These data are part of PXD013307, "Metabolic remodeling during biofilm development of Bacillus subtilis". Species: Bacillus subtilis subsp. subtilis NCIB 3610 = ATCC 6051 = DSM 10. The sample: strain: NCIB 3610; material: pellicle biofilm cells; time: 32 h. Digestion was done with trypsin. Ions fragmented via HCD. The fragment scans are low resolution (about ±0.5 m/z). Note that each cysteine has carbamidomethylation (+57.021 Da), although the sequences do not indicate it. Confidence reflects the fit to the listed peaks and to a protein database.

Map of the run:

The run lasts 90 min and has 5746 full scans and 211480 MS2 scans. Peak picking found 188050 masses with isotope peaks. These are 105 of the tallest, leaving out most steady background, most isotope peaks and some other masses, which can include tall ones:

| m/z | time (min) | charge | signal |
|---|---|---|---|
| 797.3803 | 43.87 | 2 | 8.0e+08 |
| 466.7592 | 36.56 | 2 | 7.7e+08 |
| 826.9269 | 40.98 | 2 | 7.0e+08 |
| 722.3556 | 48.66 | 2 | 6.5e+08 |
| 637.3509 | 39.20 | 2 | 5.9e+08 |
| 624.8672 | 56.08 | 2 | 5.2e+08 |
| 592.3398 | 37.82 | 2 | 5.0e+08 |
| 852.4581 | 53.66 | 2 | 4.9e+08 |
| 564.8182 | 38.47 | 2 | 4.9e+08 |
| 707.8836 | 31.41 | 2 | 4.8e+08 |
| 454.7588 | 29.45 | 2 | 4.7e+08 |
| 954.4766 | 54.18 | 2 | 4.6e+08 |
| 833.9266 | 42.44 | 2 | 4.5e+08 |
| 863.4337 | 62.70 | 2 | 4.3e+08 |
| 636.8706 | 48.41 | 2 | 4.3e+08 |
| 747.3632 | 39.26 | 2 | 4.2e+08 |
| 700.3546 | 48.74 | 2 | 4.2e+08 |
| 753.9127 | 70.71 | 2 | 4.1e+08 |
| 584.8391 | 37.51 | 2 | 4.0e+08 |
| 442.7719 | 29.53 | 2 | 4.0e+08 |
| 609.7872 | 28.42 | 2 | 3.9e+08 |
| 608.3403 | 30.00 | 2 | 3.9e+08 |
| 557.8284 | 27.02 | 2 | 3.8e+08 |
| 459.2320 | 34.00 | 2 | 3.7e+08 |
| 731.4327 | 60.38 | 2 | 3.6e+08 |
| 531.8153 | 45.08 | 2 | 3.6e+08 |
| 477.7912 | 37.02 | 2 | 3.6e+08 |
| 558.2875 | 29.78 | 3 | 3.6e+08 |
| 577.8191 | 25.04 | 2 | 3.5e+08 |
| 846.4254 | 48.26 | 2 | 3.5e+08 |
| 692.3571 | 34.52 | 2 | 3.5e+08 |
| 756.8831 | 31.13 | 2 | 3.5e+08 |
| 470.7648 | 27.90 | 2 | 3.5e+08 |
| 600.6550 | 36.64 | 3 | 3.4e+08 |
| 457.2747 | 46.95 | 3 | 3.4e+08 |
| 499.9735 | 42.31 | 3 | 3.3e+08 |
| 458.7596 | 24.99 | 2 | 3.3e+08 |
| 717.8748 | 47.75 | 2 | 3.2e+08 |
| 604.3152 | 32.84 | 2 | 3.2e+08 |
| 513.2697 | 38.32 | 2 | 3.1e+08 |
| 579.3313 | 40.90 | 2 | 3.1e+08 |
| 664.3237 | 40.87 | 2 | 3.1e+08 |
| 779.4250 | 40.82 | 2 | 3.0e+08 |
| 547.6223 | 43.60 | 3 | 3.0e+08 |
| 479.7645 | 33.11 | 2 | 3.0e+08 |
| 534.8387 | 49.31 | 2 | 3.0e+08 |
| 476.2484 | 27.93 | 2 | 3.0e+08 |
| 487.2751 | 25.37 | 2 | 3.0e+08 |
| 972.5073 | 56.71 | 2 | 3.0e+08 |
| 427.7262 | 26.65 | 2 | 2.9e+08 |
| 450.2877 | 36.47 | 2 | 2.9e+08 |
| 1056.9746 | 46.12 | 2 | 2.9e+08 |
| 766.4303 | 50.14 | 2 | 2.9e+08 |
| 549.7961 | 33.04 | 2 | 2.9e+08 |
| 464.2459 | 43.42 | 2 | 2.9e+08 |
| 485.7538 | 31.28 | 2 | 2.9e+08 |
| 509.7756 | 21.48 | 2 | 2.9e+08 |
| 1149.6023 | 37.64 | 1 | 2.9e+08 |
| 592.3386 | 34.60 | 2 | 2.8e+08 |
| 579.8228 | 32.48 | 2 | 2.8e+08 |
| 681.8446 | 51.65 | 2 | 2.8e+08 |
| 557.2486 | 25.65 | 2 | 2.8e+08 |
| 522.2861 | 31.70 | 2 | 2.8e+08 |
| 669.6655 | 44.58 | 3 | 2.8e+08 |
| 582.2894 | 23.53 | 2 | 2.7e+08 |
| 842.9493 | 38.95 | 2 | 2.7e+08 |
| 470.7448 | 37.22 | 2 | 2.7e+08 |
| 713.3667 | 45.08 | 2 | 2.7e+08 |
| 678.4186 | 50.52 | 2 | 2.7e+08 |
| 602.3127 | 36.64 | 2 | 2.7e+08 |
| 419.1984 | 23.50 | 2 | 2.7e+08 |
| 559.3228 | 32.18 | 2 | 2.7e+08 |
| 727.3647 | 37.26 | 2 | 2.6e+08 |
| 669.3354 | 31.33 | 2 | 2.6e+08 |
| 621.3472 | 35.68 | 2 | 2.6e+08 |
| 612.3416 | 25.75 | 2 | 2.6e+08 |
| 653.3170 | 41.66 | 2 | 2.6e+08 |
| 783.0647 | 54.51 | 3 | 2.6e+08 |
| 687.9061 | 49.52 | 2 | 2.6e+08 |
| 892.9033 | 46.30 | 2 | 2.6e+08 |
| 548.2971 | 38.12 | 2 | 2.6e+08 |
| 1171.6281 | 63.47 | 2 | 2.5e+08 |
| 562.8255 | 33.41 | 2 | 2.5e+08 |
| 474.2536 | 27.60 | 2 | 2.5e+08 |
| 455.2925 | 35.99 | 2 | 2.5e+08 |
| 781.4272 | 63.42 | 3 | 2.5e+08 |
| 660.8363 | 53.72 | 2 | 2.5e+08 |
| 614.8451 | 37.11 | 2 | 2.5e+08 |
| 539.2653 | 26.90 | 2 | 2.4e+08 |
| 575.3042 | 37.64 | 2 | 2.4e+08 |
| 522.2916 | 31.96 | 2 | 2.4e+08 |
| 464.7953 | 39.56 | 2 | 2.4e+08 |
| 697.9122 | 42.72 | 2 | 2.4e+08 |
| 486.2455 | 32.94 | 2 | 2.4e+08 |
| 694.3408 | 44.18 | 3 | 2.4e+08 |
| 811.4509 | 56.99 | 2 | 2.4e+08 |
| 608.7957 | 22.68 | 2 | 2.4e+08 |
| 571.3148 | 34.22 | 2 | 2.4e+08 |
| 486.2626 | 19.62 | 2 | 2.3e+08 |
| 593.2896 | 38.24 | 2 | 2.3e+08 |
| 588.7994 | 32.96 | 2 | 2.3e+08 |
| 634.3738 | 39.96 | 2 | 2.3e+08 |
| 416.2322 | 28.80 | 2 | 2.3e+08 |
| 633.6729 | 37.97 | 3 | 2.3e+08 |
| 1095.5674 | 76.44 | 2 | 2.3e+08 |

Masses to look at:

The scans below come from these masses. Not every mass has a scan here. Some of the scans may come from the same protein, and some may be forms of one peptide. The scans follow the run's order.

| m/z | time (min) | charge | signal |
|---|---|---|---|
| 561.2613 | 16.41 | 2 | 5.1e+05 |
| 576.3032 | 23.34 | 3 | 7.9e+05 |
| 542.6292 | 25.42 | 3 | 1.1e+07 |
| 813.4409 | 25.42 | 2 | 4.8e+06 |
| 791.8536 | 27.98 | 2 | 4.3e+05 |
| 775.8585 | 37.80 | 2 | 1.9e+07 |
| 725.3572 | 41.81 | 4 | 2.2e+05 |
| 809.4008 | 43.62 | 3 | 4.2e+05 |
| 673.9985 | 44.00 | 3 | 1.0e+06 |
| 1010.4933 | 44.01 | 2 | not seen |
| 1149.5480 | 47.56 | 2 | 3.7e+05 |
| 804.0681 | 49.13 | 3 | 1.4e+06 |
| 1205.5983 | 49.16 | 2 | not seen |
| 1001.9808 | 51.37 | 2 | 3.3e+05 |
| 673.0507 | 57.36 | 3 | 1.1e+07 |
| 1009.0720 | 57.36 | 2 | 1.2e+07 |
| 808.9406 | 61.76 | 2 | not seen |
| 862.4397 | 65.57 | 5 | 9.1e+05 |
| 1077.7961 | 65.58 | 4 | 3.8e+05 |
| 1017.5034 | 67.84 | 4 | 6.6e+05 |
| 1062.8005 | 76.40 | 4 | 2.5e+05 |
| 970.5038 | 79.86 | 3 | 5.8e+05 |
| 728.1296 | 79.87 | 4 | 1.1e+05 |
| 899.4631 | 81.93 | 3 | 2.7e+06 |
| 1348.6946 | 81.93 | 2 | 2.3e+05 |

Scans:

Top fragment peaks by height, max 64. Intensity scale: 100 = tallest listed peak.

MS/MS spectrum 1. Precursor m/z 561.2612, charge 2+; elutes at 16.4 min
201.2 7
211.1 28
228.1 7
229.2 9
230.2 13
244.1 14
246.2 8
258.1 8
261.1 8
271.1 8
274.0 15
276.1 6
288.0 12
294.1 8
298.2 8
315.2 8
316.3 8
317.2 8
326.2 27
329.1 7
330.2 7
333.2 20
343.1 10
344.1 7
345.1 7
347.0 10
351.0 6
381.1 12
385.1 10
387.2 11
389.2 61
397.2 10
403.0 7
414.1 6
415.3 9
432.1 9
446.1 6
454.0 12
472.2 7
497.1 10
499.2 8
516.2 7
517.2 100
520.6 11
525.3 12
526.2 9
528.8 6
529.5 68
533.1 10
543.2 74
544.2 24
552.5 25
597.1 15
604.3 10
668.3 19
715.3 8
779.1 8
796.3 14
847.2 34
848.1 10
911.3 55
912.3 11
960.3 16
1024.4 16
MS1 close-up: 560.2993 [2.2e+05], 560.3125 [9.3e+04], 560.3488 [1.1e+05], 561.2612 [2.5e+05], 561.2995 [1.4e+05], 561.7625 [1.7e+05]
Match: PLDQASESM(+15.99)K
Reliability: almost certain, 99%
Alternative assignments: none in contention
From: Uncharacterized oxidoreductase YqkF (yqkF, P54569)
Ions assigned:
201.2 7 none
211.1 28 b2
228.1 7 none
229.2 9 none
230.2 13 none
244.1 14 none
246.2 8 none
258.1 8 none
261.1 8 none
271.1 8 none
274.0 15 none
276.1 6 y2-18
288.0 12 none
294.1 8 y2
298.2 8 a3
315.2 8 none
316.3 8 none
317.2 8 none
326.2 27 b3
329.1 7 none
330.2 7 none
333.2 20 none
343.1 10 none
344.1 7 none
345.1 7 none
347.0 10 none
351.0 6 none
381.1 12 y3
385.1 10 none
387.2 11 none
389.2 61 none
397.2 10 none
403.0 7 none
414.1 6 none
415.3 9 none
432.1 9 none
446.1 6 none
454.0 12 b4
472.2 7 none
497.1 10 none
499.2 8 none
516.2 7 none
517.2 100 none
520.6 11 none
525.3 12 b5
526.2 9 none
528.8 6 none
529.5 68 none
533.1 10 none
543.2 74 none
544.2 24 none
552.5 25 none
597.1 15 y5
604.3 10 none
668.3 19 y6
715.3 8 none
779.1 8 none
796.3 14 y7
847.2 34 none
848.1 10 none
911.3 55 y8
912.3 11 y8+i
960.3 16 none
1024.4 16 y9

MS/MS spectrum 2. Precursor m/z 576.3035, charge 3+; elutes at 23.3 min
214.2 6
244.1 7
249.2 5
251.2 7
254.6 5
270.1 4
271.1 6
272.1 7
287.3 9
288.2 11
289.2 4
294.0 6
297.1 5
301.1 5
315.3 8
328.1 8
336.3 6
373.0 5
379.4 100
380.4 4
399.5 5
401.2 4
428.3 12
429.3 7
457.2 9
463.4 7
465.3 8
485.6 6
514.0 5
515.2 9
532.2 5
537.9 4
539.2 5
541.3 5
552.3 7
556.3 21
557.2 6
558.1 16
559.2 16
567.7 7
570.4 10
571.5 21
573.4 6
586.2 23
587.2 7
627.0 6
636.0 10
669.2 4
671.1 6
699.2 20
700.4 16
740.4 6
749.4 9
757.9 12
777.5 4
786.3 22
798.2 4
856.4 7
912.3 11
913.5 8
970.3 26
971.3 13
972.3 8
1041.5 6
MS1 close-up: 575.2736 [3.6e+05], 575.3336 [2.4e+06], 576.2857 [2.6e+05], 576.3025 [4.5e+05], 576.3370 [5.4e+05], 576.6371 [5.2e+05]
Match: GRNEEIVGDAIQNRR
Reliability: almost certain, 99%
Alternative assignments: none in contention
From: Uncharacterized oxidoreductase YqkF (yqkF, P54569)
Ions assigned:
214.2 6 b2
244.1 7 none
249.2 5 none
251.2 7 none
254.6 5 none
270.1 4 none
271.1 6 none
272.1 7 none
287.3 9 y4^2
288.2 11 none
289.2 4 none
294.0 6 none
297.1 5 none
301.1 5 none
315.3 8 none
328.1 8 b3
336.3 6 none
373.0 5 none
379.4 100 y6^2
380.4 4 none
399.5 5 none
401.2 4 none
428.3 12 none
429.3 7 none
457.2 9 b4
463.4 7 none
465.3 8 y8^2
485.6 6 none
514.0 5 none
515.2 9 y9^2
532.2 5 none
537.9 4 none
539.2 5 none
541.3 5 none
552.3 7 none
556.3 21 y4-17
557.2 6 y4-17+i
558.1 16 a5
559.2 16 none
567.7 7 none
570.4 10 p-18^3
571.5 21 y10^2
573.4 6 y4
586.2 23 b5
587.2 7 b5+i
627.0 6 none
636.0 10 y11^2
669.2 4 none
671.1 6 none
699.2 20 b6 or b13^2
700.4 16 none
740.4 6 y6-17
749.4 9 none
757.9 12 none
777.5 4 none
786.3 22 none
798.2 4 b7
856.4 7 none
912.3 11 none
913.5 8 none
970.3 26 b9
971.3 13 b9+i
972.3 8 none
1041.5 6 b10

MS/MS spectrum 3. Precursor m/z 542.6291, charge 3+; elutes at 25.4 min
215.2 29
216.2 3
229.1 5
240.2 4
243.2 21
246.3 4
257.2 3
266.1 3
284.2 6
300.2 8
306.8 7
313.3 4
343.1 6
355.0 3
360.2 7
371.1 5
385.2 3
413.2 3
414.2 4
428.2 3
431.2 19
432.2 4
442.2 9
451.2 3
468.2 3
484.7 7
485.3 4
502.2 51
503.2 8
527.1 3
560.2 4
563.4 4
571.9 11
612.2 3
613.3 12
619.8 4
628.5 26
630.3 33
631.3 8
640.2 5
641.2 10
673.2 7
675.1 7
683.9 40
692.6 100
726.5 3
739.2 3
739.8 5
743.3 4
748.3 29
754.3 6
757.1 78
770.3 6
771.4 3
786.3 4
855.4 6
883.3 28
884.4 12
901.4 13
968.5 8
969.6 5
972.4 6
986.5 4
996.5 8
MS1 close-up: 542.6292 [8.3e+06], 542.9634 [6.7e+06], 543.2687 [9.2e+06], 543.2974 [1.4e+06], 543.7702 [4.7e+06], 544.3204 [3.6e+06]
Match: IEQLRENIQAANAR
Reliability: almost certain, 99%
Alternative assignments: none in contention
From: Uncharacterized oxidoreductase YqkF (yqkF, P54569)
Ions assigned:
215.2 29 a2
216.2 3 none
229.1 5 none
240.2 4 none
243.2 21 b2
246.3 4 none
257.2 3 none
266.1 3 none
284.2 6 none
300.2 8 none
306.8 7 none
313.3 4 none
343.1 6 none
355.0 3 none
360.2 7 y3
371.1 5 b3
385.2 3 none
413.2 3 none
414.2 4 y4-17
428.2 3 none
431.2 19 y4
432.2 4 y4+i
442.2 9 b7^2
451.2 3 none
468.2 3 none
484.7 7 none
485.3 4 none
502.2 51 y5
503.2 8 y5+i
527.1 3 none
560.2 4 none
563.4 4 none
571.9 11 y10^2
612.2 3 none
613.3 12 y6-17
619.8 4 none
628.5 26 y11^2
630.3 33 y6
631.3 8 y6+i
640.2 5 none
641.2 10 none
673.2 7 none
675.1 7 none
683.9 40 none
692.6 100 y12^2
726.5 3 none
739.2 3 none
739.8 5 none
743.3 4 y7
748.3 29 y13-17^2 or y13-18^2
754.3 6 none
757.1 78 y13^2
770.3 6 none
771.4 3 none
786.3 4 none
855.4 6 none
883.3 28 b7
884.4 12 b7+i
901.4 13 none
968.5 8 none
969.6 5 none
972.4 6 none
986.5 4 y9
996.5 8 b8

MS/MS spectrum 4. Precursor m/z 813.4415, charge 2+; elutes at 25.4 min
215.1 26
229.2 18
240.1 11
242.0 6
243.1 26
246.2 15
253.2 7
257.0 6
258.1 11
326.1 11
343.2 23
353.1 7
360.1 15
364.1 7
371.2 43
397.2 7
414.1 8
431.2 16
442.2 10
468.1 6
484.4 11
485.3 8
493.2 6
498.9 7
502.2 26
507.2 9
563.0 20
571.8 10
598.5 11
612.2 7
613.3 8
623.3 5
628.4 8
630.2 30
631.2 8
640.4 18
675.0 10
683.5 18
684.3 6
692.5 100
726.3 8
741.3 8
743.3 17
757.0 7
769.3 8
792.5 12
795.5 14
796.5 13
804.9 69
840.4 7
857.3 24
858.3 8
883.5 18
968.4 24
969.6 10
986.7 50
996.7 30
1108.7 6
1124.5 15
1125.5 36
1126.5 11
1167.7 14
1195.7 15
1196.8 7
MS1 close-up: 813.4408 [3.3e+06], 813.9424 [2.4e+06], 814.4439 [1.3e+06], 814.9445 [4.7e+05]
Same neutral mass as scan 3, at another charge and at about the same time. Recurring here: that scan's y5, y6, y7, y9, y10^2, y11^2, y12^2 and y13^2.
Match: IEQLRENIQAANAR
Reliability: almost certain, 99%
Alternative assignments: none in contention
From: Uncharacterized oxidoreductase YqkF (yqkF, P54569)
Ions assigned:
215.1 26 a2
229.2 18 y2-17
240.1 11 none
242.0 6 none
243.1 26 b2
246.2 15 y2
253.2 7 none
257.0 6 none
258.1 11 none
326.1 11 none
343.2 23 a3 or y3-17
353.1 7 b3-18
360.1 15 y3
364.1 7 none
371.2 43 b3
397.2 7 none
414.1 8 y4-17
431.2 16 y4
442.2 10 none
468.1 6 none
484.4 11 none
485.3 8 none
493.2 6 none
498.9 7 b8^2
502.2 26 y5
507.2 9 none
563.0 20 b9^2 or y10-18^2
571.8 10 y10^2
598.5 11 b10^2
612.2 7 none
613.3 8 y6-17
623.3 5 b5-17
628.4 8 y11^2
630.2 30 y6
631.2 8 y6+i
640.4 18 b5
675.0 10 none
683.5 18 none
684.3 6 none
692.5 100 y12^2
726.3 8 none
741.3 8 a6
743.3 17 y7
757.0 7 y13^2
769.3 8 b6
792.5 12 none
795.5 14 none
796.5 13 none
804.9 69 none
840.4 7 y8-17
857.3 24 y8
858.3 8 y8+i
883.5 18 b7
968.4 24 none
969.6 10 none
986.7 50 y9
996.7 30 none
1108.7 6 none
1124.5 15 b9
1125.5 36 y10-17
1126.5 11 y10-17+i
1167.7 14 none
1195.7 15 b10
1196.8 7 b10+i

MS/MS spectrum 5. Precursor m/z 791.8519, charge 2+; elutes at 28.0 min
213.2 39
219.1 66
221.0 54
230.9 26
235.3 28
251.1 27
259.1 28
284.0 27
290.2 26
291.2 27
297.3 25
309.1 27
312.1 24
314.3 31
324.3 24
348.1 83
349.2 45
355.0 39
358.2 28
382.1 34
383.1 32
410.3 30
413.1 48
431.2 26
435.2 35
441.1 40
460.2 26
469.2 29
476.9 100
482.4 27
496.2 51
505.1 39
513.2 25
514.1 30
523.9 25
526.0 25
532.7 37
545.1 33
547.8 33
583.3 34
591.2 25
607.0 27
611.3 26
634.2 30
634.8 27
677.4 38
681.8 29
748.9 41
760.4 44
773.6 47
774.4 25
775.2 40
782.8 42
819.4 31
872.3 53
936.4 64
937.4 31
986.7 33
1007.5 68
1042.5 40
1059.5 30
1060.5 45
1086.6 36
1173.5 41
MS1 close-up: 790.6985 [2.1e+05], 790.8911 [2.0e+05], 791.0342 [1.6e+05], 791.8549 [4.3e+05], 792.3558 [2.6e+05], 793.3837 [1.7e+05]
Match: AM(+15.99)EEVAPDLSM(+15.99)TEK
Reliability: almost certain, 99%
Alternative assignments: none in contention
From: Uncharacterized oxidoreductase YqkF (yqkF, P54569)
Ions assigned:
213.2 39 none
219.1 66 b2
221.0 54 none
230.9 26 none
235.3 28 none
251.1 27 none
259.1 28 y2-17
284.0 27 none
290.2 26 none
291.2 27 none
297.3 25 none
309.1 27 none
312.1 24 none
314.3 31 none
324.3 24 none
348.1 83 b3
349.2 45 none
355.0 39 none
358.2 28 none
382.1 34 none
383.1 32 none
410.3 30 none
413.1 48 none
431.2 26 none
435.2 35 none
441.1 40 none
460.2 26 none
469.2 29 none
476.9 100 none
482.4 27 none
496.2 51 none
505.1 39 none
513.2 25 none
514.1 30 none
523.9 25 none
526.0 25 none
532.7 37 none
545.1 33 none
547.8 33 none
583.3 34 none
591.2 25 none
607.0 27 none
611.3 26 y5
634.2 30 none
634.8 27 none
677.4 38 none
681.8 29 none
748.9 41 none
760.4 44 none
773.6 47 none
774.4 25 none
775.2 40 none
782.8 42 p-18^2
819.4 31 none
872.3 53 none
936.4 64 y8
937.4 31 y8+i
986.7 33 none
1007.5 68 y9
1042.5 40 none
1059.5 30 b10
1060.5 45 none
1086.6 36 none
1173.5 41 none

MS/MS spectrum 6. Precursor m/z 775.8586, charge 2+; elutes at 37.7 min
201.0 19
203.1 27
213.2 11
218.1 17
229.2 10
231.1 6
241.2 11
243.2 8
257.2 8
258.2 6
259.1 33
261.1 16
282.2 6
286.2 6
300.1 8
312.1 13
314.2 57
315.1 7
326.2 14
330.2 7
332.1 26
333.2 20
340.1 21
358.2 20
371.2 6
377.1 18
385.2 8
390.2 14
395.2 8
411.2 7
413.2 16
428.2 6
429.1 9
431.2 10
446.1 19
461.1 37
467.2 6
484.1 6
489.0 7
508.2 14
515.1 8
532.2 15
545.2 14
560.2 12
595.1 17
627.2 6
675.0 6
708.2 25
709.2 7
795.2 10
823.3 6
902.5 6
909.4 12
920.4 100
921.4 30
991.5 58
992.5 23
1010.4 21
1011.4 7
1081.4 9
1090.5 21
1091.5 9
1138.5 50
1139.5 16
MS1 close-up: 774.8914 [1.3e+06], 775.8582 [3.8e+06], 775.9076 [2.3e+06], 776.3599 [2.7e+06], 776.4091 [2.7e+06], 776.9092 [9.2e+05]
Match: AMEEVAPDLSMTEK
Reliability: almost certain, 99%
Alternative assignments: none in contention
From: Uncharacterized oxidoreductase YqkF (yqkF, P54569)
Ions assigned:
201.0 19 none
203.1 27 b2
213.2 11 none
218.1 17 none
229.2 10 none
231.1 6 none
241.2 11 none
243.2 8 none
257.2 8 none
258.2 6 none
259.1 33 y2-17
261.1 16 none
282.2 6 none
286.2 6 none
300.1 8 none
312.1 13 none
314.2 57 b3-18
315.1 7 none
326.2 14 none
330.2 7 none
332.1 26 b3
333.2 20 none
340.1 21 none
358.2 20 none
371.2 6 none
377.1 18 y3
385.2 8 none
390.2 14 none
395.2 8 none
411.2 7 none
413.2 16 none
428.2 6 none
429.1 9 none
431.2 10 none
446.1 19 none
461.1 37 b4
467.2 6 none
484.1 6 none
489.0 7 none
508.2 14 y4
515.1 8 none
532.2 15 a5
545.2 14 none
560.2 12 b5
595.1 17 y5
627.2 6 none
675.0 6 y12^2
708.2 25 y6
709.2 7 y6+i
795.2 10 none
823.3 6 y7
902.5 6 y8-18
909.4 12 none
920.4 100 y8
921.4 30 y8+i
991.5 58 y9
992.5 23 y9+i
1010.4 21 none
1011.4 7 none
1081.4 9 none
1090.5 21 y10
1091.5 9 y10+i
1138.5 50 none
1139.5 16 none

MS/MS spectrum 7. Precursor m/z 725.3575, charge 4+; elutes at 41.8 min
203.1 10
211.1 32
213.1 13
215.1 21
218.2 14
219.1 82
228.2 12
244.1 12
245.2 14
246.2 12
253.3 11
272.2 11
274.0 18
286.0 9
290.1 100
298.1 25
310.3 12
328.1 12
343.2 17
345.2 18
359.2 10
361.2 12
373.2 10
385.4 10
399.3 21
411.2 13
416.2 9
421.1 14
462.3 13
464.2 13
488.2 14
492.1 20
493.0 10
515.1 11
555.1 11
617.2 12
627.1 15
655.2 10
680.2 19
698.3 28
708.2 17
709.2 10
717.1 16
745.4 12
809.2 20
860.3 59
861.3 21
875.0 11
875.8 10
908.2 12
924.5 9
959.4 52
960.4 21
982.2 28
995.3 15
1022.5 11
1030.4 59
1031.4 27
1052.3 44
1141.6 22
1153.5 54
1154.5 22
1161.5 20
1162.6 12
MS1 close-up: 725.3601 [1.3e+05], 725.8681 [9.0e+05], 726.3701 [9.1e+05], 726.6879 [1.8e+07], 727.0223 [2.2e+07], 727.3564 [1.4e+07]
Match: unidentified

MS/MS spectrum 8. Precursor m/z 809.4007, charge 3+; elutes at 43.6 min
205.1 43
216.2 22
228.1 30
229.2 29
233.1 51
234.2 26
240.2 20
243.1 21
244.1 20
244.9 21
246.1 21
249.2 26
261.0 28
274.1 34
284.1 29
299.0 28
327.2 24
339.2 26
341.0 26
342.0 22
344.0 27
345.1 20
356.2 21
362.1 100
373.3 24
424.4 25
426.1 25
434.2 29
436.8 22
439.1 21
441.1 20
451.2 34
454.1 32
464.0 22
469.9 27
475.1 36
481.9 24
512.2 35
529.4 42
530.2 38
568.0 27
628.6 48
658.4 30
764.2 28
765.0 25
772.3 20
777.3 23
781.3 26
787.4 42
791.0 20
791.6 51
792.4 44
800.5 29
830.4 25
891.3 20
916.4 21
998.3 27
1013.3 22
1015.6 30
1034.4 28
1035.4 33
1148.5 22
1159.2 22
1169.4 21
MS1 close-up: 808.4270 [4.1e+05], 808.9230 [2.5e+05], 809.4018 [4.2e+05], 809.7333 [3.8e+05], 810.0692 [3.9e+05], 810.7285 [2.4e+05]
Match: KLGTSDLDISEVGLGCM(+15.99)SLGTEK
Reliability: highly likely, 90%
Alternative assignments: none in contention
From: Uncharacterized oxidoreductase YqkF (yqkF, P54569)
Ions assigned:
205.1 43 none
216.2 22 none
228.1 30 none
229.2 29 none
233.1 51 none
234.2 26 none
240.2 20 none
243.1 21 none
244.1 20 none
244.9 21 none
246.1 21 none
249.2 26 none
261.0 28 none
274.1 34 y5^2
284.1 29 none
299.0 28 b3
327.2 24 none
339.2 26 none
341.0 26 none
342.0 22 none
344.0 27 none
345.1 20 none
356.2 21 none
362.1 100 none
373.3 24 none
424.4 25 none
426.1 25 none
434.2 29 y4
436.8 22 none
439.1 21 none
441.1 20 none
451.2 34 none
454.1 32 none
464.0 22 none
469.9 27 none
475.1 36 none
481.9 24 none
512.2 35 none
529.4 42 none
530.2 38 none
568.0 27 none
628.6 48 none
658.4 30 b13^2
764.2 28 none
765.0 25 none
772.3 20 none
777.3 23 none
781.3 26 y7
787.4 42 none
791.0 20 none
791.6 51 none
792.4 44 none
800.5 29 none
830.4 25 b8
891.3 20 none
916.4 21 none
998.3 27 y9
1013.3 22 none
1015.6 30 none
1034.4 28 none
1035.4 33 none
1148.5 22 none
1159.2 22 none
1169.4 21 none

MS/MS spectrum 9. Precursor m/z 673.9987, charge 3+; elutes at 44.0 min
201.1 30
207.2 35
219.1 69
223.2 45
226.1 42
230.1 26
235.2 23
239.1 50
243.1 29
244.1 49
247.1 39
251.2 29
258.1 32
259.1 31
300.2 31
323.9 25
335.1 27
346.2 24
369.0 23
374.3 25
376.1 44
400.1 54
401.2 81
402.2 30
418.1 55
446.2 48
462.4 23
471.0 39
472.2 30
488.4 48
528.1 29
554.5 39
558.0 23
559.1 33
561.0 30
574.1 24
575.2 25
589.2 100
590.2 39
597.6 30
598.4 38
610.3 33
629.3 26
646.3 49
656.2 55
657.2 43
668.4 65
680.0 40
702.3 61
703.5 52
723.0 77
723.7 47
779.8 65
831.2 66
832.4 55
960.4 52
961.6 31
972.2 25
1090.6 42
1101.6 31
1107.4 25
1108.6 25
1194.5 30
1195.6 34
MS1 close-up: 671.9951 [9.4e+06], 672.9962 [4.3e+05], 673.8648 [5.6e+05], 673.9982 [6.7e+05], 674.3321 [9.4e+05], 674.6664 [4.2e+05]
Match: QNGYLSYSFEELTNARK
Reliability: almost certain, 99%
Alternative assignments: none in contention
From: Uncharacterized oxidoreductase YqkF (yqkF, P54569)
Ions assigned:
201.1 30 none
207.2 35 none
219.1 69 none
223.2 45 none
226.1 42 none
230.1 26 none
235.2 23 none
239.1 50 none
243.1 29 b2
244.1 49 none
247.1 39 none
251.2 29 none
258.1 32 none
259.1 31 none
300.2 31 b3
323.9 25 none
335.1 27 none
346.2 24 none
369.0 23 none
374.3 25 y3
376.1 44 none
400.1 54 none
401.2 81 none
402.2 30 none
418.1 55 none
446.2 48 none
462.4 23 none
471.0 39 none
472.2 30 none
488.4 48 y4
528.1 29 none
554.5 39 y9^2
558.0 23 b5-18
559.1 33 none
561.0 30 none
574.1 24 none
575.2 25 none
589.2 100 y5
590.2 39 y5+i
597.6 30 y10^2
598.4 38 none
610.3 33 none
629.3 26 none
646.3 49 none
656.2 55 none
657.2 43 none
668.4 65 none
680.0 40 none
702.3 61 y6
703.5 52 none
723.0 77 y12^2
723.7 47 none
779.8 65 y13^2
831.2 66 y7
832.4 55 none
960.4 52 y8
961.6 31 y8+i
972.2 25 none
1090.6 42 none
1101.6 31 none
1107.4 25 y9
1108.6 25 none
1194.5 30 y10
1195.6 34 none

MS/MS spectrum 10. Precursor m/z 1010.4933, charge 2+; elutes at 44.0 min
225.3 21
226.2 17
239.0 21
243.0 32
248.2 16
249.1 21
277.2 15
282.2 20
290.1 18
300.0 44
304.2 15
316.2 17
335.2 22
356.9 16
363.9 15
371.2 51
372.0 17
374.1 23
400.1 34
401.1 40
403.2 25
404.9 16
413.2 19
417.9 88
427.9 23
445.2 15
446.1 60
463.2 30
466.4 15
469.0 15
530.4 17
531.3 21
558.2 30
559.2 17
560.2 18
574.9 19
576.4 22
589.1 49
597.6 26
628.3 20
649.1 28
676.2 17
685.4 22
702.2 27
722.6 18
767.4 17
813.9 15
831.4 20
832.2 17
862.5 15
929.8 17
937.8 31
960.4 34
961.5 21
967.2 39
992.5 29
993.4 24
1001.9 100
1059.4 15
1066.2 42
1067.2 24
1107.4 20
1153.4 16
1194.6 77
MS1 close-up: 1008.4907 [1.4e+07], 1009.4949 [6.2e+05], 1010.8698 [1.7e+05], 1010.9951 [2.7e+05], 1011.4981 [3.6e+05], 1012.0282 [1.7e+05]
Same neutral mass as scan 9, in a different charge state and at about the same time. The peaks in common include scan 9's b3, y3, y5, y6, y7, y8, y9 and y10.
Match: QNGYLSYSFEELTNARK
Reliability: almost certain, 99%
Alternative assignments: none in contention
From: Uncharacterized oxidoreductase YqkF (yqkF, P54569)
Ions assigned:
225.3 21 none
226.2 17 none
239.0 21 none
243.0 32 b2
248.2 16 none
249.1 21 none
277.2 15 none
282.2 20 none
290.1 18 none
300.0 44 b3
304.2 15 none
316.2 17 none
335.2 22 none
356.9 16 none
363.9 15 none
371.2 51 none
372.0 17 none
374.1 23 y3
400.1 34 none
401.1 40 none
403.2 25 none
404.9 16 none
413.2 19 none
417.9 88 none
427.9 23 none
445.2 15 b4-18
446.1 60 b4-17
463.2 30 b4
466.4 15 none
469.0 15 none
530.4 17 none
531.3 21 none
558.2 30 b5-18
559.2 17 none
560.2 18 none
574.9 19 none
576.4 22 b5
589.1 49 y5
597.6 26 none
628.3 20 none
649.1 28 none
676.2 17 none
685.4 22 y6-17
702.2 27 y6
722.6 18 none
767.4 17 none
813.9 15 none
831.4 20 y7
832.2 17 none
862.5 15 none
929.8 17 none
937.8 31 none
960.4 34 y8
961.5 21 y8+i
967.2 39 none
992.5 29 none
993.4 24 none
1001.9 100 p-18^2
1059.4 15 none
1066.2 42 none
1067.2 24 none
1107.4 20 y9
1153.4 16 none
1194.6 77 y10

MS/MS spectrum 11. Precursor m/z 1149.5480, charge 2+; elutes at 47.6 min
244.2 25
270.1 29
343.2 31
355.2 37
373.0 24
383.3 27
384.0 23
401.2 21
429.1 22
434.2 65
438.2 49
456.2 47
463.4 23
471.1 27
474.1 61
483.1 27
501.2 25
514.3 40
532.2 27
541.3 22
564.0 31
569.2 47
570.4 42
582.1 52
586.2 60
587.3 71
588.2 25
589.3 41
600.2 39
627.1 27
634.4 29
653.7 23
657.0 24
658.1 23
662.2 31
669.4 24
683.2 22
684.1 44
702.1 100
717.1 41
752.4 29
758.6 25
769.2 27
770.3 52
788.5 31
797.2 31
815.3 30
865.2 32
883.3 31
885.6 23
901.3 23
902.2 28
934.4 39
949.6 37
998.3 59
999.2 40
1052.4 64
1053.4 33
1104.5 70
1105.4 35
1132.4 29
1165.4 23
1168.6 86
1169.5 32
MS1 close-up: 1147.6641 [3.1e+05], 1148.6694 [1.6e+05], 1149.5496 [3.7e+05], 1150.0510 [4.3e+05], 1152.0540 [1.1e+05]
Against scan 8, the neutral mass is about 128.10 Da lighter. Recurring here: that scan's y4 and y9. Moved by the same mass: scan 8's b8 to 702.1 (b7 here).
Match: LGTSDLDISEVGLGCM(+15.99)SLGTEK
Reliability: highly likely, 90%
Alternative assignments: none in contention
From: Uncharacterized oxidoreductase YqkF (yqkF, P54569)
Ions assigned:
244.2 25 a3
270.1 29 none
343.2 31 none
355.2 37 none
373.0 24 none
383.3 27 none
384.0 23 none
401.2 21 none
429.1 22 none
434.2 65 y4
438.2 49 none
456.2 47 b5-18
463.4 23 none
471.1 27 none
474.1 61 b5
483.1 27 none
501.2 25 none
514.3 40 none
532.2 27 none
541.3 22 none
564.0 31 none
569.2 47 b6-18
570.4 42 none
582.1 52 none
586.2 60 none
587.3 71 b6
588.2 25 b6+i
589.3 41 none
600.2 39 none
627.1 27 none
634.4 29 y6
653.7 23 none
657.0 24 none
658.1 23 none
662.2 31 none
669.4 24 none
683.2 22 none
684.1 44 none
702.1 100 b7
717.1 41 none
752.4 29 none
758.6 25 none
769.2 27 none
770.3 52 none
788.5 31 none
797.2 31 none
815.3 30 b8
865.2 32 none
883.3 31 none
885.6 23 none
901.3 23 none
902.2 28 b9
934.4 39 none
949.6 37 none
998.3 59 y9
999.2 40 y9+i
1052.4 64 none
1053.4 33 none
1104.5 70 none
1105.4 35 none
1132.4 29 none
1165.4 23 none
1168.6 86 y11
1169.5 32 y11+i

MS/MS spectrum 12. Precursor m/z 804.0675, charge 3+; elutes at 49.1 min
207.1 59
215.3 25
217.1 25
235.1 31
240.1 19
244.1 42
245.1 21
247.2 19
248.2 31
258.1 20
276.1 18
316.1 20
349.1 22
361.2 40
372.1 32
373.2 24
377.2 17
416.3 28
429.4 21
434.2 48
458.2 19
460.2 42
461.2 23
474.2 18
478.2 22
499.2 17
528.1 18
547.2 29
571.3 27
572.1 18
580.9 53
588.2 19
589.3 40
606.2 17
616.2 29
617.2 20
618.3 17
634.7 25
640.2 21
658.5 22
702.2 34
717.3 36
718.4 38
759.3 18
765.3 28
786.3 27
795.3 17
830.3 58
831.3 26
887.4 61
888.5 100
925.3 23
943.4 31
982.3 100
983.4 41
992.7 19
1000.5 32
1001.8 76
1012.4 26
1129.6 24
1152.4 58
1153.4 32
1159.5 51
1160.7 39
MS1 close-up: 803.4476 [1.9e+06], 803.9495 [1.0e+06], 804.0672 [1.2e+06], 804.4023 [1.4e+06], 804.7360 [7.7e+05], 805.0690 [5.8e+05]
Against scan 8, the neutral mass is about 16.00 Da lighter. Shared peaks include scan 8's b8, b13^2 and y4. Shifted by that mass: that scan's y7 to 765.3, y9 to 982.3.
Match: KLGTSDLDISEVGLGCMSLGTEK
Reliability: almost certain, 98%
Alternative assignments: none in contention
From: Uncharacterized oxidoreductase YqkF (yqkF, P54569)
Ions assigned:
207.1 59 none
215.3 25 none
217.1 25 none
235.1 31 none
240.1 19 none
244.1 42 b5^2
245.1 21 none
247.2 19 none
248.2 31 none
258.1 20 y2-18
276.1 18 y2
316.1 20 none
349.1 22 none
361.2 40 none
372.1 32 none
373.2 24 none
377.2 17 y3
416.3 28 none
429.4 21 none
434.2 48 y4
458.2 19 none
460.2 42 none
461.2 23 none
474.2 18 none
478.2 22 none
499.2 17 none
528.1 18 none
547.2 29 y5
571.3 27 b11-18^2
572.1 18 none
580.9 53 none
588.2 19 none
589.3 40 none
606.2 17 none
616.2 29 y6-18
617.2 20 none
618.3 17 none
634.7 25 none
640.2 21 none
658.5 22 b13^2
702.2 34 none
717.3 36 none
718.4 38 none
759.3 18 none
765.3 28 y7
786.3 27 none
795.3 17 none
830.3 58 b8
831.3 26 b8+i
887.4 61 none
888.5 100 none
925.3 23 y8
943.4 31 b9
982.3 100 y9
983.4 41 y9+i
992.7 19 none
1000.5 32 none
1001.8 76 none
1012.4 26 b10-18
1129.6 24 none
1152.4 58 y11
1153.4 32 y11+i
1159.5 51 b11
1160.7 39 b11+i

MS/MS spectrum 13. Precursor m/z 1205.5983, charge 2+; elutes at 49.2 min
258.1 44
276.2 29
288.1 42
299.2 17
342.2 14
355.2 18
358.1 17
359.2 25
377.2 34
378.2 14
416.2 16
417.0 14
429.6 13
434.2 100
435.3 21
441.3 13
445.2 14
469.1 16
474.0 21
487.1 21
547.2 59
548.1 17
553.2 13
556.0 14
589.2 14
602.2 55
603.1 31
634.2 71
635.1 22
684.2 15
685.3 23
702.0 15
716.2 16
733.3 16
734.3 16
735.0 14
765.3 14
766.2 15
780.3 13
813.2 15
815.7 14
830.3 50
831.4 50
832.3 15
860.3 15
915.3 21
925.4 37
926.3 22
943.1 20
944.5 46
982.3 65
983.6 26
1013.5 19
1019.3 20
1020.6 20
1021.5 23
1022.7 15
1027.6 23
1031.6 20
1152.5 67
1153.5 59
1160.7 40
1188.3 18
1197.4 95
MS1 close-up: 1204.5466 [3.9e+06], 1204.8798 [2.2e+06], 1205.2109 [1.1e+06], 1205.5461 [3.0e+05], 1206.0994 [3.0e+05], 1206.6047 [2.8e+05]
Same neutral mass as scan 12, at another charge and at about the same time. Shared peaks include scan 12's y2, y3, y4, y5, y7, y8, y9 and y11.
Match: KLGTSDLDISEVGLGCMSLGTEK
Reliability: almost certain, 99%
Alternative assignments: none in contention
From: Uncharacterized oxidoreductase YqkF (yqkF, P54569)
Ions assigned:
258.1 44 none
276.2 29 y2
288.1 42 none
299.2 17 b3
342.2 14 none
355.2 18 none
358.1 17 none
359.2 25 y3-18
377.2 34 y3
378.2 14 none
416.2 16 y4-18
417.0 14 none
429.6 13 none
434.2 100 y4
435.3 21 y4+i
441.3 13 none
445.2 14 none
469.1 16 b5-18
474.0 21 none
487.1 21 b5
547.2 59 y5
548.1 17 y5+i
553.2 13 none
556.0 14 none
589.2 14 none
602.2 55 b6
603.1 31 none
634.2 71 y6
635.1 22 y6+i
684.2 15 none
685.3 23 none
702.0 15 none
716.2 16 none
733.3 16 none
734.3 16 none
735.0 14 none
765.3 14 y7
766.2 15 none
780.3 13 none
813.2 15 b8-17
815.7 14 none
830.3 50 b8
831.4 50 none
832.3 15 none
860.3 15 none
915.3 21 a9
925.4 37 y8
926.3 22 none
943.1 20 none
944.5 46 none
982.3 65 y9
983.6 26 none
1013.5 19 b10-17
1019.3 20 none
1020.6 20 none
1021.5 23 none
1022.7 15 none
1027.6 23 none
1031.6 20 none
1152.5 67 y11
1153.5 59 y11+i
1160.7 40 none
1188.3 18 none
1197.4 95 p-17^2

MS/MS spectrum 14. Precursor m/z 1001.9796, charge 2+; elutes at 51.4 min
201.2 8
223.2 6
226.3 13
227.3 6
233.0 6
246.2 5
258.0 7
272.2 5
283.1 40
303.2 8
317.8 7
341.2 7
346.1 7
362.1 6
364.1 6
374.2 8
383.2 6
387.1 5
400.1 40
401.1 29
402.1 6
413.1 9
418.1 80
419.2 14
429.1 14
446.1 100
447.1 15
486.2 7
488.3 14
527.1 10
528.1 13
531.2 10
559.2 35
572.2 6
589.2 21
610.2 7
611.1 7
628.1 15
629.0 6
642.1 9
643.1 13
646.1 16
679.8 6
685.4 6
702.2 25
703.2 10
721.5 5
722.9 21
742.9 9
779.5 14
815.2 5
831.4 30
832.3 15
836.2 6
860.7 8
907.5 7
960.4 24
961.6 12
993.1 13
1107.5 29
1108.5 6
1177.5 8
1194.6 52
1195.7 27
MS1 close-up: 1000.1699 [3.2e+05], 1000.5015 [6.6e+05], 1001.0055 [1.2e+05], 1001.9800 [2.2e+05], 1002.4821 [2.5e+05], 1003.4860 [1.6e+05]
Against scan 10, the neutral mass is about 17.03 Da lighter. The peaks in common include scan 10's y3, y5, y6, y7, y8, y9 and y10. Shifted by that mass: that scan's b3 to 283.1, b4 to 446.1, b5 to 559.2.
Match: (-17.03)-QNGYLSYSFEELTNARK
Reliability: almost certain, 99%
Alternative assignments: none in contention
From: Uncharacterized oxidoreductase YqkF (yqkF, P54569)
Ions assigned:
201.2 8 none
223.2 6 none
226.3 13 none
227.3 6 none
233.0 6 none
246.2 5 none
258.0 7 none
272.2 5 none
283.1 40 b3
303.2 8 y2
317.8 7 none
341.2 7 none
346.1 7 none
362.1 6 none
364.1 6 none
374.2 8 y3
383.2 6 none
387.1 5 none
400.1 40 none
401.1 29 none
402.1 6 none
413.1 9 none
418.1 80 a4
419.2 14 none
429.1 14 b4-17
446.1 100 b4
447.1 15 b4+i
486.2 7 none
488.3 14 y4
527.1 10 none
528.1 13 none
531.2 10 a5
559.2 35 b5
572.2 6 y5-17
589.2 21 y5
610.2 7 none
611.1 7 none
628.1 15 b6-18
629.0 6 b6-18+i
642.1 9 none
643.1 13 none
646.1 16 b6
679.8 6 none
685.4 6 y6-17
702.2 25 y6
703.2 10 y6+i
721.5 5 none
722.9 21 y12^2
742.9 9 none
779.5 14 y13^2
815.2 5 none
831.4 30 y7
832.3 15 y7+i
836.2 6 none
860.7 8 none
907.5 7 none
960.4 24 y8
961.6 12 y8+i
993.1 13 p-18^2
1107.5 29 y9
1108.5 6 y9+i
1177.5 8 y10-17
1194.6 52 y10
1195.7 27 y10+i

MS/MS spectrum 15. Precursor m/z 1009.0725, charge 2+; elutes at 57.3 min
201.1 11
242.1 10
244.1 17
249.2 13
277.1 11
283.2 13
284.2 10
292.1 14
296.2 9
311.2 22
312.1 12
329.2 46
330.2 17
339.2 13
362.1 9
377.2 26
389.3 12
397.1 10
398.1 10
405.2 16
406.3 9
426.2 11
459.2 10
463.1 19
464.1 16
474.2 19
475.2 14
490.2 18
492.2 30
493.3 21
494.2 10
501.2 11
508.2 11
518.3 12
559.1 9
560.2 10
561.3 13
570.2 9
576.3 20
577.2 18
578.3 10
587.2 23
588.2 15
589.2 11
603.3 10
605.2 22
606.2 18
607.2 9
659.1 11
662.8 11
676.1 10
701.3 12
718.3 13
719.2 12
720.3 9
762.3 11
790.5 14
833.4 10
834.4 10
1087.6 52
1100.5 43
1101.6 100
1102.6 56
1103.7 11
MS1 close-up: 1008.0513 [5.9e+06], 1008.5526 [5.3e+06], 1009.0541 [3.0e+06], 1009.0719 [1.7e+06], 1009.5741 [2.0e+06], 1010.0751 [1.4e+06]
Match: SLQYLLAQPAVASVITGASK
Reliability: almost certain, 99%
Alternative assignments: none in contention
From: Uncharacterized oxidoreductase YqkF (yqkF, P54569)
Ions assigned:
201.1 11 b2
242.1 10 none
244.1 17 none
249.2 13 none
277.1 11 none
283.2 13 none
284.2 10 none
292.1 14 none
296.2 9 none
311.2 22 b3-18
312.1 12 none
329.2 46 b3
330.2 17 none
339.2 13 none
362.1 9 y4
377.2 26 none
389.3 12 none
397.1 10 none
398.1 10 none
405.2 16 none
406.3 9 none
426.2 11 none
459.2 10 none
463.1 19 y5
464.1 16 none
474.2 19 b4-18
475.2 14 none
490.2 18 none
492.2 30 b4
493.3 21 none
494.2 10 none
501.2 11 none
508.2 11 none
518.3 12 none
559.1 9 none
560.2 10 none
561.3 13 none
570.2 9 none
576.3 20 y6
577.2 18 none
578.3 10 none
587.2 23 b5-18
588.2 15 none
589.2 11 none
603.3 10 none
605.2 22 b5
606.2 18 none
607.2 9 none
659.1 11 none
662.8 11 none
676.1 10 none
701.3 12 b6-17
718.3 13 b6
719.2 12 none
720.3 9 none
762.3 11 y8
790.5 14 none
833.4 10 y9
834.4 10 none
1087.6 52 none
1100.5 43 y12
1101.6 100 none
1102.6 56 none
1103.7 11 none

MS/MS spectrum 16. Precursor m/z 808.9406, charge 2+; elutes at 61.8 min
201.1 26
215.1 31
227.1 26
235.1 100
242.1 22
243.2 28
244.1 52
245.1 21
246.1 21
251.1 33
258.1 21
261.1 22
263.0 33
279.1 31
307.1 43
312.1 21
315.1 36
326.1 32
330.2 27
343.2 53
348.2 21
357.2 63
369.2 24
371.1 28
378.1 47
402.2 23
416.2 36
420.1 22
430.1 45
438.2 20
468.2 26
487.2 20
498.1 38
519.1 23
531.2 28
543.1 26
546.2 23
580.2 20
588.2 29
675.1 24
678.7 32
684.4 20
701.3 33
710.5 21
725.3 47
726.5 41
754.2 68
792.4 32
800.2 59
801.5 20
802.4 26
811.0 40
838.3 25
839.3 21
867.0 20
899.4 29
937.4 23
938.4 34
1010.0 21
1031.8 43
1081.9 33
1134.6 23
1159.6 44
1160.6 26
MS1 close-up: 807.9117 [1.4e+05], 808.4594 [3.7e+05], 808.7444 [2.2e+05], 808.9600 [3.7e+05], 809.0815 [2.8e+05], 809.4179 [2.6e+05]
Match: unassigned

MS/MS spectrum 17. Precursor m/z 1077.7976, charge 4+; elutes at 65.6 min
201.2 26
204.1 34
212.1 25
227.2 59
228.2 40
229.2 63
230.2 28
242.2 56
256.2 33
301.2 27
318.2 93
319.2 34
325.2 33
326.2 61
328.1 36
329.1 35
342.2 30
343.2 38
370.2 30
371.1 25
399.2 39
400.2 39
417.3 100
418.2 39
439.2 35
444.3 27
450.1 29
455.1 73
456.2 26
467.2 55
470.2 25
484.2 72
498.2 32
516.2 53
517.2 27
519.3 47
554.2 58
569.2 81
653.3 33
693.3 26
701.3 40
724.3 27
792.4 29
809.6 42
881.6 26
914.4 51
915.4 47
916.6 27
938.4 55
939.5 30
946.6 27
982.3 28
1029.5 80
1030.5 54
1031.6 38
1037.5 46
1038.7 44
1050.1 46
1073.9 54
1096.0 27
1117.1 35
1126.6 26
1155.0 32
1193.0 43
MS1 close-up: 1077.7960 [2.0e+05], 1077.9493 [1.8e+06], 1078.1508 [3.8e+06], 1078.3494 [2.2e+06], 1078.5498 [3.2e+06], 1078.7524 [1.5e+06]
Match: LKTDYIDLYQLHGGTIEDNIDETIEAFEELKQEGVIR
Reliability: highly likely, 90%
Alternative assignments: none in contention
From: Uncharacterized oxidoreductase YqkF (yqkF, P54569)
Ions assigned:
201.2 26 none
204.1 34 none
212.1 25 none
227.2 59 none
228.2 40 none
229.2 63 none
230.2 28 none
242.2 56 b2
256.2 33 none
301.2 27 none
318.2 93 none
319.2 34 none
325.2 33 none
326.2 61 none
328.1 36 none
329.1 35 none
342.2 30 none
343.2 38 b3
370.2 30 none
371.1 25 none
399.2 39 none
400.2 39 none
417.3 100 none
418.2 39 none
439.2 35 none
444.3 27 y4
450.1 29 none
455.1 73 none
456.2 26 none
467.2 55 none
470.2 25 none
484.2 72 none
498.2 32 none
516.2 53 none
517.2 27 none
519.3 47 none
554.2 58 none
569.2 81 none
653.3 33 none
693.3 26 none
701.3 40 y6
724.3 27 none
792.4 29 none
809.6 42 b14^2
881.6 26 y15^2
914.4 51 none
915.4 47 none
916.6 27 none
938.4 55 none
939.5 30 none
946.6 27 none
982.3 28 none
1029.5 80 none
1030.5 54 none
1031.6 38 none
1037.5 46 none
1038.7 44 none
1050.1 46 none
1073.9 54 none
1096.0 27 b19^2
1117.1 35 y19^2
1126.6 26 none
1155.0 32 none
1193.0 43 none

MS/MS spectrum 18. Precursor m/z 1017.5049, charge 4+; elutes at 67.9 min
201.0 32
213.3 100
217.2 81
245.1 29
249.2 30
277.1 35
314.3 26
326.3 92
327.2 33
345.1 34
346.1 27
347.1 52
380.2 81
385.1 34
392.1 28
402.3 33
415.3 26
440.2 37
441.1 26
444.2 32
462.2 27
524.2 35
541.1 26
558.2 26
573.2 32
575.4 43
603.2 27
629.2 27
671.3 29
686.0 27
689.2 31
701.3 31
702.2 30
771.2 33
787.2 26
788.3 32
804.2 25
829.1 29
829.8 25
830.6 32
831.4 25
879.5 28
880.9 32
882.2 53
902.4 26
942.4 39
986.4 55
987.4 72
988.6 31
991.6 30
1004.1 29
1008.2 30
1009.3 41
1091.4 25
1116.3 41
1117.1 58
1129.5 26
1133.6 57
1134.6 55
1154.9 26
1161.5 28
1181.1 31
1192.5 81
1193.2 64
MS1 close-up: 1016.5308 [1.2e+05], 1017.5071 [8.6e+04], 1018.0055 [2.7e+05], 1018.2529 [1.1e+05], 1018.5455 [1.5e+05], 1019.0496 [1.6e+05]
Against scan 17, this peptide measures about 241.17 Da lighter. The peaks in common include scan 17's y4, y6 and y19^2. Shifted by that mass, divided by the ion's charge: scan 17's b14^2 to 689.2 (b12^2 here).
Match: TDYIDLYQLHGGTIEDNIDETIEAFEELKQEGVIR
Reliability: highly likely, 90%
Alternative assignments: none in contention
From: Uncharacterized oxidoreductase YqkF (yqkF, P54569)
Ions assigned:
201.0 32 none
213.3 100 none
217.2 81 b2
245.1 29 none
249.2 30 none
277.1 35 none
314.3 26 none
326.3 92 none
327.2 33 none
345.1 34 none
346.1 27 none
347.1 52 none
380.2 81 b3
385.1 34 none
392.1 28 none
402.3 33 none
415.3 26 y7^2
440.2 37 none
441.1 26 none
444.2 32 y4
462.2 27 none
524.2 35 none
541.1 26 none
558.2 26 none
573.2 32 y5
575.4 43 none
603.2 27 none
629.2 27 none
671.3 29 none
686.0 27 none
689.2 31 b12^2
701.3 31 y6
702.2 30 none
771.2 33 none
787.2 26 none
788.3 32 none
804.2 25 none
829.1 29 none
829.8 25 none
830.6 32 none
831.4 25 none
879.5 28 none
880.9 32 none
882.2 53 none
902.4 26 none
942.4 39 y8
986.4 55 none
987.4 72 none
988.6 31 none
991.6 30 none
1004.1 29 none
1008.2 30 none
1009.3 41 none
1091.4 25 none
1116.3 41 none
1117.1 58 y19^2
1129.5 26 none
1133.6 57 none
1134.6 55 none
1154.9 26 none
1161.5 28 none
1181.1 31 none
1192.5 81 y31^3
1193.2 64 none

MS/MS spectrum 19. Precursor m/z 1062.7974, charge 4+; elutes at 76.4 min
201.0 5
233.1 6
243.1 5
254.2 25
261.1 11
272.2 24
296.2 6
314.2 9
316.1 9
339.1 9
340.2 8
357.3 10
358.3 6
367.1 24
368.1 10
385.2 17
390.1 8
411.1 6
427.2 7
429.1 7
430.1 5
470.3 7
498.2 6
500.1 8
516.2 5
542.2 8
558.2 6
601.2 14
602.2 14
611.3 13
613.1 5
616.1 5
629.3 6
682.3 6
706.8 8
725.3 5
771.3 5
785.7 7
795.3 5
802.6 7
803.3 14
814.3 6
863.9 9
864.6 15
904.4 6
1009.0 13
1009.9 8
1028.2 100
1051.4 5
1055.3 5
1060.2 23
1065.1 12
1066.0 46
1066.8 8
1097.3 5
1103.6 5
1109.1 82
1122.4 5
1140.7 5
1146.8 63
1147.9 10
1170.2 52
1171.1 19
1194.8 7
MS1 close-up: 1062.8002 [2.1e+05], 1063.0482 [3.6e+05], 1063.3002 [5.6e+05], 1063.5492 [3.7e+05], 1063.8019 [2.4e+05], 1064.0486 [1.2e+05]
Match: ALSILDEAIELGINYLDTADLYDRGRNEEIVGDAIQNR
Reliability: highly likely, 90%
Alternative assignments: none in contention
From: Uncharacterized oxidoreductase YqkF (yqkF, P54569)
Ions assigned:
201.0 5 none
233.1 6 none
243.1 5 none
254.2 25 b3-18
261.1 11 none
272.2 24 b3
296.2 6 none
314.2 9 none
316.1 9 none
339.1 9 none
340.2 8 none
357.3 10 a4
358.3 6 none
367.1 24 b4-18
368.1 10 none
385.2 17 b4
390.1 8 none
411.1 6 none
427.2 7 none
429.1 7 none
430.1 5 none
470.3 7 none
498.2 6 b5
500.1 8 none
516.2 5 none
542.2 8 none
558.2 6 none
601.2 14 y5
602.2 14 none
611.3 13 none
613.1 5 none
616.1 5 none
629.3 6 none
682.3 6 none
706.8 8 none
725.3 5 none
771.3 5 none
785.7 7 none
795.3 5 none
802.6 7 none
803.3 14 none
814.3 6 none
863.9 9 y15^2
864.6 15 none
904.4 6 none
1009.0 13 b19^2 or y26^3
1009.9 8 none
1028.2 100 none
1051.4 5 none
1055.3 5 none
1060.2 23 none
1065.1 12 none
1066.0 46 b20^2
1066.8 8 none
1097.3 5 none
1103.6 5 none
1109.1 82 none
1122.4 5 none
1140.7 5 none
1146.8 63 none
1147.9 10 none
1170.2 52 none
1171.1 19 none
1194.8 7 none

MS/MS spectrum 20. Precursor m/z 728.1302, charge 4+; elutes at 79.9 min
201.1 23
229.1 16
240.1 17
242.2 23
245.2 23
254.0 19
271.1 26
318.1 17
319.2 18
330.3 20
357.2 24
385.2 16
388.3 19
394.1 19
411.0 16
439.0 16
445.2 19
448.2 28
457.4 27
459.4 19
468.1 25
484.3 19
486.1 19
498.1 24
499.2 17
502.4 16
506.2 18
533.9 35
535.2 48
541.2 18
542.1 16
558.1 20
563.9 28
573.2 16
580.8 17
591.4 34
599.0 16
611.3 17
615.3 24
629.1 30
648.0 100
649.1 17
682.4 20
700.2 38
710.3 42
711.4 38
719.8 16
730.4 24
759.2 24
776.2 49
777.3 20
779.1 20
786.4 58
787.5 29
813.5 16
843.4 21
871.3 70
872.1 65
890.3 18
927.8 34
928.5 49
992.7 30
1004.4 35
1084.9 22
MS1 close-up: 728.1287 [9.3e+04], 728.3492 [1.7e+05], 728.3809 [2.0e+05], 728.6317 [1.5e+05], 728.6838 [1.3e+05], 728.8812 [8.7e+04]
Match: ALSILDEAIELGINYLDTADLYDRGR
Reliability: almost certain, 99%
Alternative assignments: none in contention
From: Uncharacterized oxidoreductase YqkF (yqkF, P54569)
Ions assigned:
201.1 23 none
229.1 16 none
240.1 17 none
242.2 23 none
245.2 23 none
254.0 19 none
271.1 26 none
318.1 17 none
319.2 18 none
330.3 20 none
357.2 24 none
385.2 16 b4
388.3 19 y3
394.1 19 none
411.0 16 none
439.0 16 none
445.2 19 none
448.2 28 none
457.4 27 none
459.4 19 none
468.1 25 none
484.3 19 none
486.1 19 none
498.1 24 b5
499.2 17 none
502.4 16 none
506.2 18 none
533.9 35 y9^2
535.2 48 none
541.2 18 none
542.1 16 none
558.1 20 none
563.9 28 none
573.2 16 none
580.8 17 none
591.4 34 y10^2
599.0 16 none
611.3 17 none
615.3 24 none
629.1 30 none
648.0 100 y11^2
649.1 17 none
682.4 20 none
700.2 38 none
710.3 42 none
711.4 38 none
719.8 16 none
730.4 24 none
759.2 24 none
776.2 49 none
777.3 20 none
779.1 20 none
786.4 58 y13^2
787.5 29 none
813.5 16 b8
843.4 21 y14^2
871.3 70 y15^2
872.1 65 none
890.3 18 none
927.8 34 y16^2
928.5 49 none
992.7 30 y17^2
1004.4 35 none
1084.9 22 y19^2

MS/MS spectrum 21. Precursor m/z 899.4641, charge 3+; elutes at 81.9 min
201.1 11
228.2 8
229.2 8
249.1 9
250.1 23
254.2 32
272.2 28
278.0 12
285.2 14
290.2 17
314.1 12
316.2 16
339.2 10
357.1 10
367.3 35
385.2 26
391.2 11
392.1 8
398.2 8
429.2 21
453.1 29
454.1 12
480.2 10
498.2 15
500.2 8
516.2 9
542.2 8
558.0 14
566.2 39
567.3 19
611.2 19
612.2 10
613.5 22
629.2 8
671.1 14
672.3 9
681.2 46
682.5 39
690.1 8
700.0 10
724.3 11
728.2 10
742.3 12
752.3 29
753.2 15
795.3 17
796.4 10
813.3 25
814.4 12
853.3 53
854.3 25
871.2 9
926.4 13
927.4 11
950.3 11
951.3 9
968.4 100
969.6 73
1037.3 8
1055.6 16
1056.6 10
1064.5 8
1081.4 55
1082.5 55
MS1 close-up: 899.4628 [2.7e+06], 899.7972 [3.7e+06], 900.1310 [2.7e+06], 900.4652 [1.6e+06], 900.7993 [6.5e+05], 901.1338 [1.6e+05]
Compared with scan 20, this peptide measures about 213.12 Da lighter. Recurring here: scan 20's b4, b5 and b8.
Match: ALSILDEAIELGINYLDTADLYDR
Reliability: almost certain, 99%
Alternative assignments: none in contention
From: Uncharacterized oxidoreductase YqkF (yqkF, P54569)
Ions assigned:
201.1 11 none
228.2 8 none
229.2 8 none
249.1 9 none
250.1 23 none
254.2 32 b3-18
272.2 28 b3
278.0 12 none
285.2 14 none
290.2 17 y2
314.1 12 none
316.2 16 none
339.2 10 none
357.1 10 none
367.3 35 b4-18
385.2 26 b4
391.2 11 none
392.1 8 none
398.2 8 none
429.2 21 none
453.1 29 y3
454.1 12 none
480.2 10 b5-18
498.2 15 b5
500.2 8 none
516.2 9 none
542.2 8 none
558.0 14 none
566.2 39 y4
567.3 19 y4+i
611.2 19 none
612.2 10 none
613.5 22 b12^2 or b6
629.2 8 none
671.1 14 none
672.3 9 none
681.2 46 y5
682.5 39 none
690.1 8 none
700.0 10 none
724.3 11 b7-18
728.2 10 none
742.3 12 b7
752.3 29 y6
753.2 15 y6+i
795.3 17 b8-18
796.4 10 b8-18+i
813.3 25 b8
814.4 12 b8+i
853.3 53 y7
854.3 25 y7+i
871.2 9 none
926.4 13 b9
927.4 11 none
950.3 11 y8-18
951.3 9 none
968.4 100 y8
969.6 73 none
1037.3 8 none
1055.6 16 b10
1056.6 10 b10+i
1064.5 8 y9-17
1081.4 55 y9
1082.5 55 none

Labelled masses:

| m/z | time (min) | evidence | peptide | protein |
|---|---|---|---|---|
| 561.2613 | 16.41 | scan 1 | PLDQASESM(+15.99)K | yqkF |
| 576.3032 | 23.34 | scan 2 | GRNEEIVGDAIQNRR | yqkF |
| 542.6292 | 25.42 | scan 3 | IEQLRENIQAANAR | yqkF |
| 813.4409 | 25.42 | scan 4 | IEQLRENIQAANAR | yqkF |
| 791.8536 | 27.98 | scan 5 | AM(+15.99)EEVAPDLSM(+15.99)TEK | yqkF |
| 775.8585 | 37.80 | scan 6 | AMEEVAPDLSMTEK | yqkF |
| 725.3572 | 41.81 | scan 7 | unassigned | - |
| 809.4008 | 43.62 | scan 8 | KLGTSDLDISEVGLGCM(+15.99)SLGTEK | yqkF |
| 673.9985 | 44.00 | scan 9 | QNGYLSYSFEELTNARK | yqkF |
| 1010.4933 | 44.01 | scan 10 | QNGYLSYSFEELTNARK | yqkF |
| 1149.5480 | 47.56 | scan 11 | LGTSDLDISEVGLGCM(+15.99)SLGTEK | yqkF |
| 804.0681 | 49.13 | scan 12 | KLGTSDLDISEVGLGCMSLGTEK | yqkF |
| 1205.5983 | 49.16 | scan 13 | KLGTSDLDISEVGLGCMSLGTEK | yqkF |
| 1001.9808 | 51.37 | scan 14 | (-17.03)-QNGYLSYSFEELTNARK | yqkF |
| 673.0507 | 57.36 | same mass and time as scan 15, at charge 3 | SLQYLLAQPAVASVITGASK | yqkF |
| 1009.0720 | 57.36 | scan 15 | SLQYLLAQPAVASVITGASK | yqkF |
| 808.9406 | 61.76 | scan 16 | unassigned | - |
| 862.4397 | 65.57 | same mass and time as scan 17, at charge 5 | LKTDYIDLYQLHGGTIEDNIDETIEAFEELKQEGVIR | yqkF |
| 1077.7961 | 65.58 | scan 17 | LKTDYIDLYQLHGGTIEDNIDETIEAFEELKQEGVIR | yqkF |
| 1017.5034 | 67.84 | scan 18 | TDYIDLYQLHGGTIEDNIDETIEAFEELKQEGVIR | yqkF |
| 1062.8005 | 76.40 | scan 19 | ALSILDEAIELGINYLDTADLYDRGRNEEIVGDAIQNR | yqkF |
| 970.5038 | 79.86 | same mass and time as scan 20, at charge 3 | ALSILDEAIELGINYLDTADLYDRGR | yqkF |
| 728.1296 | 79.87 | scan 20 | ALSILDEAIELGINYLDTADLYDRGR | yqkF |
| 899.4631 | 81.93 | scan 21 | ALSILDEAIELGINYLDTADLYDR | yqkF |
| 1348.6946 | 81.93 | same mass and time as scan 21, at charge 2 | ALSILDEAIELGINYLDTADLYDR | yqkF |

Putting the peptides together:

- Scans 1, 2, 3, 4, 5, 6, 8, 9, 10, 11, 12, 13, 14, 15, 17, 18, 19, 20 and 21: 13 peptides of Uncharacterized oxidoreductase YqkF (yqkF, P54569). These scans cover residues 5-27, 30-68, 108-144 and 208-282 of its 306 residues.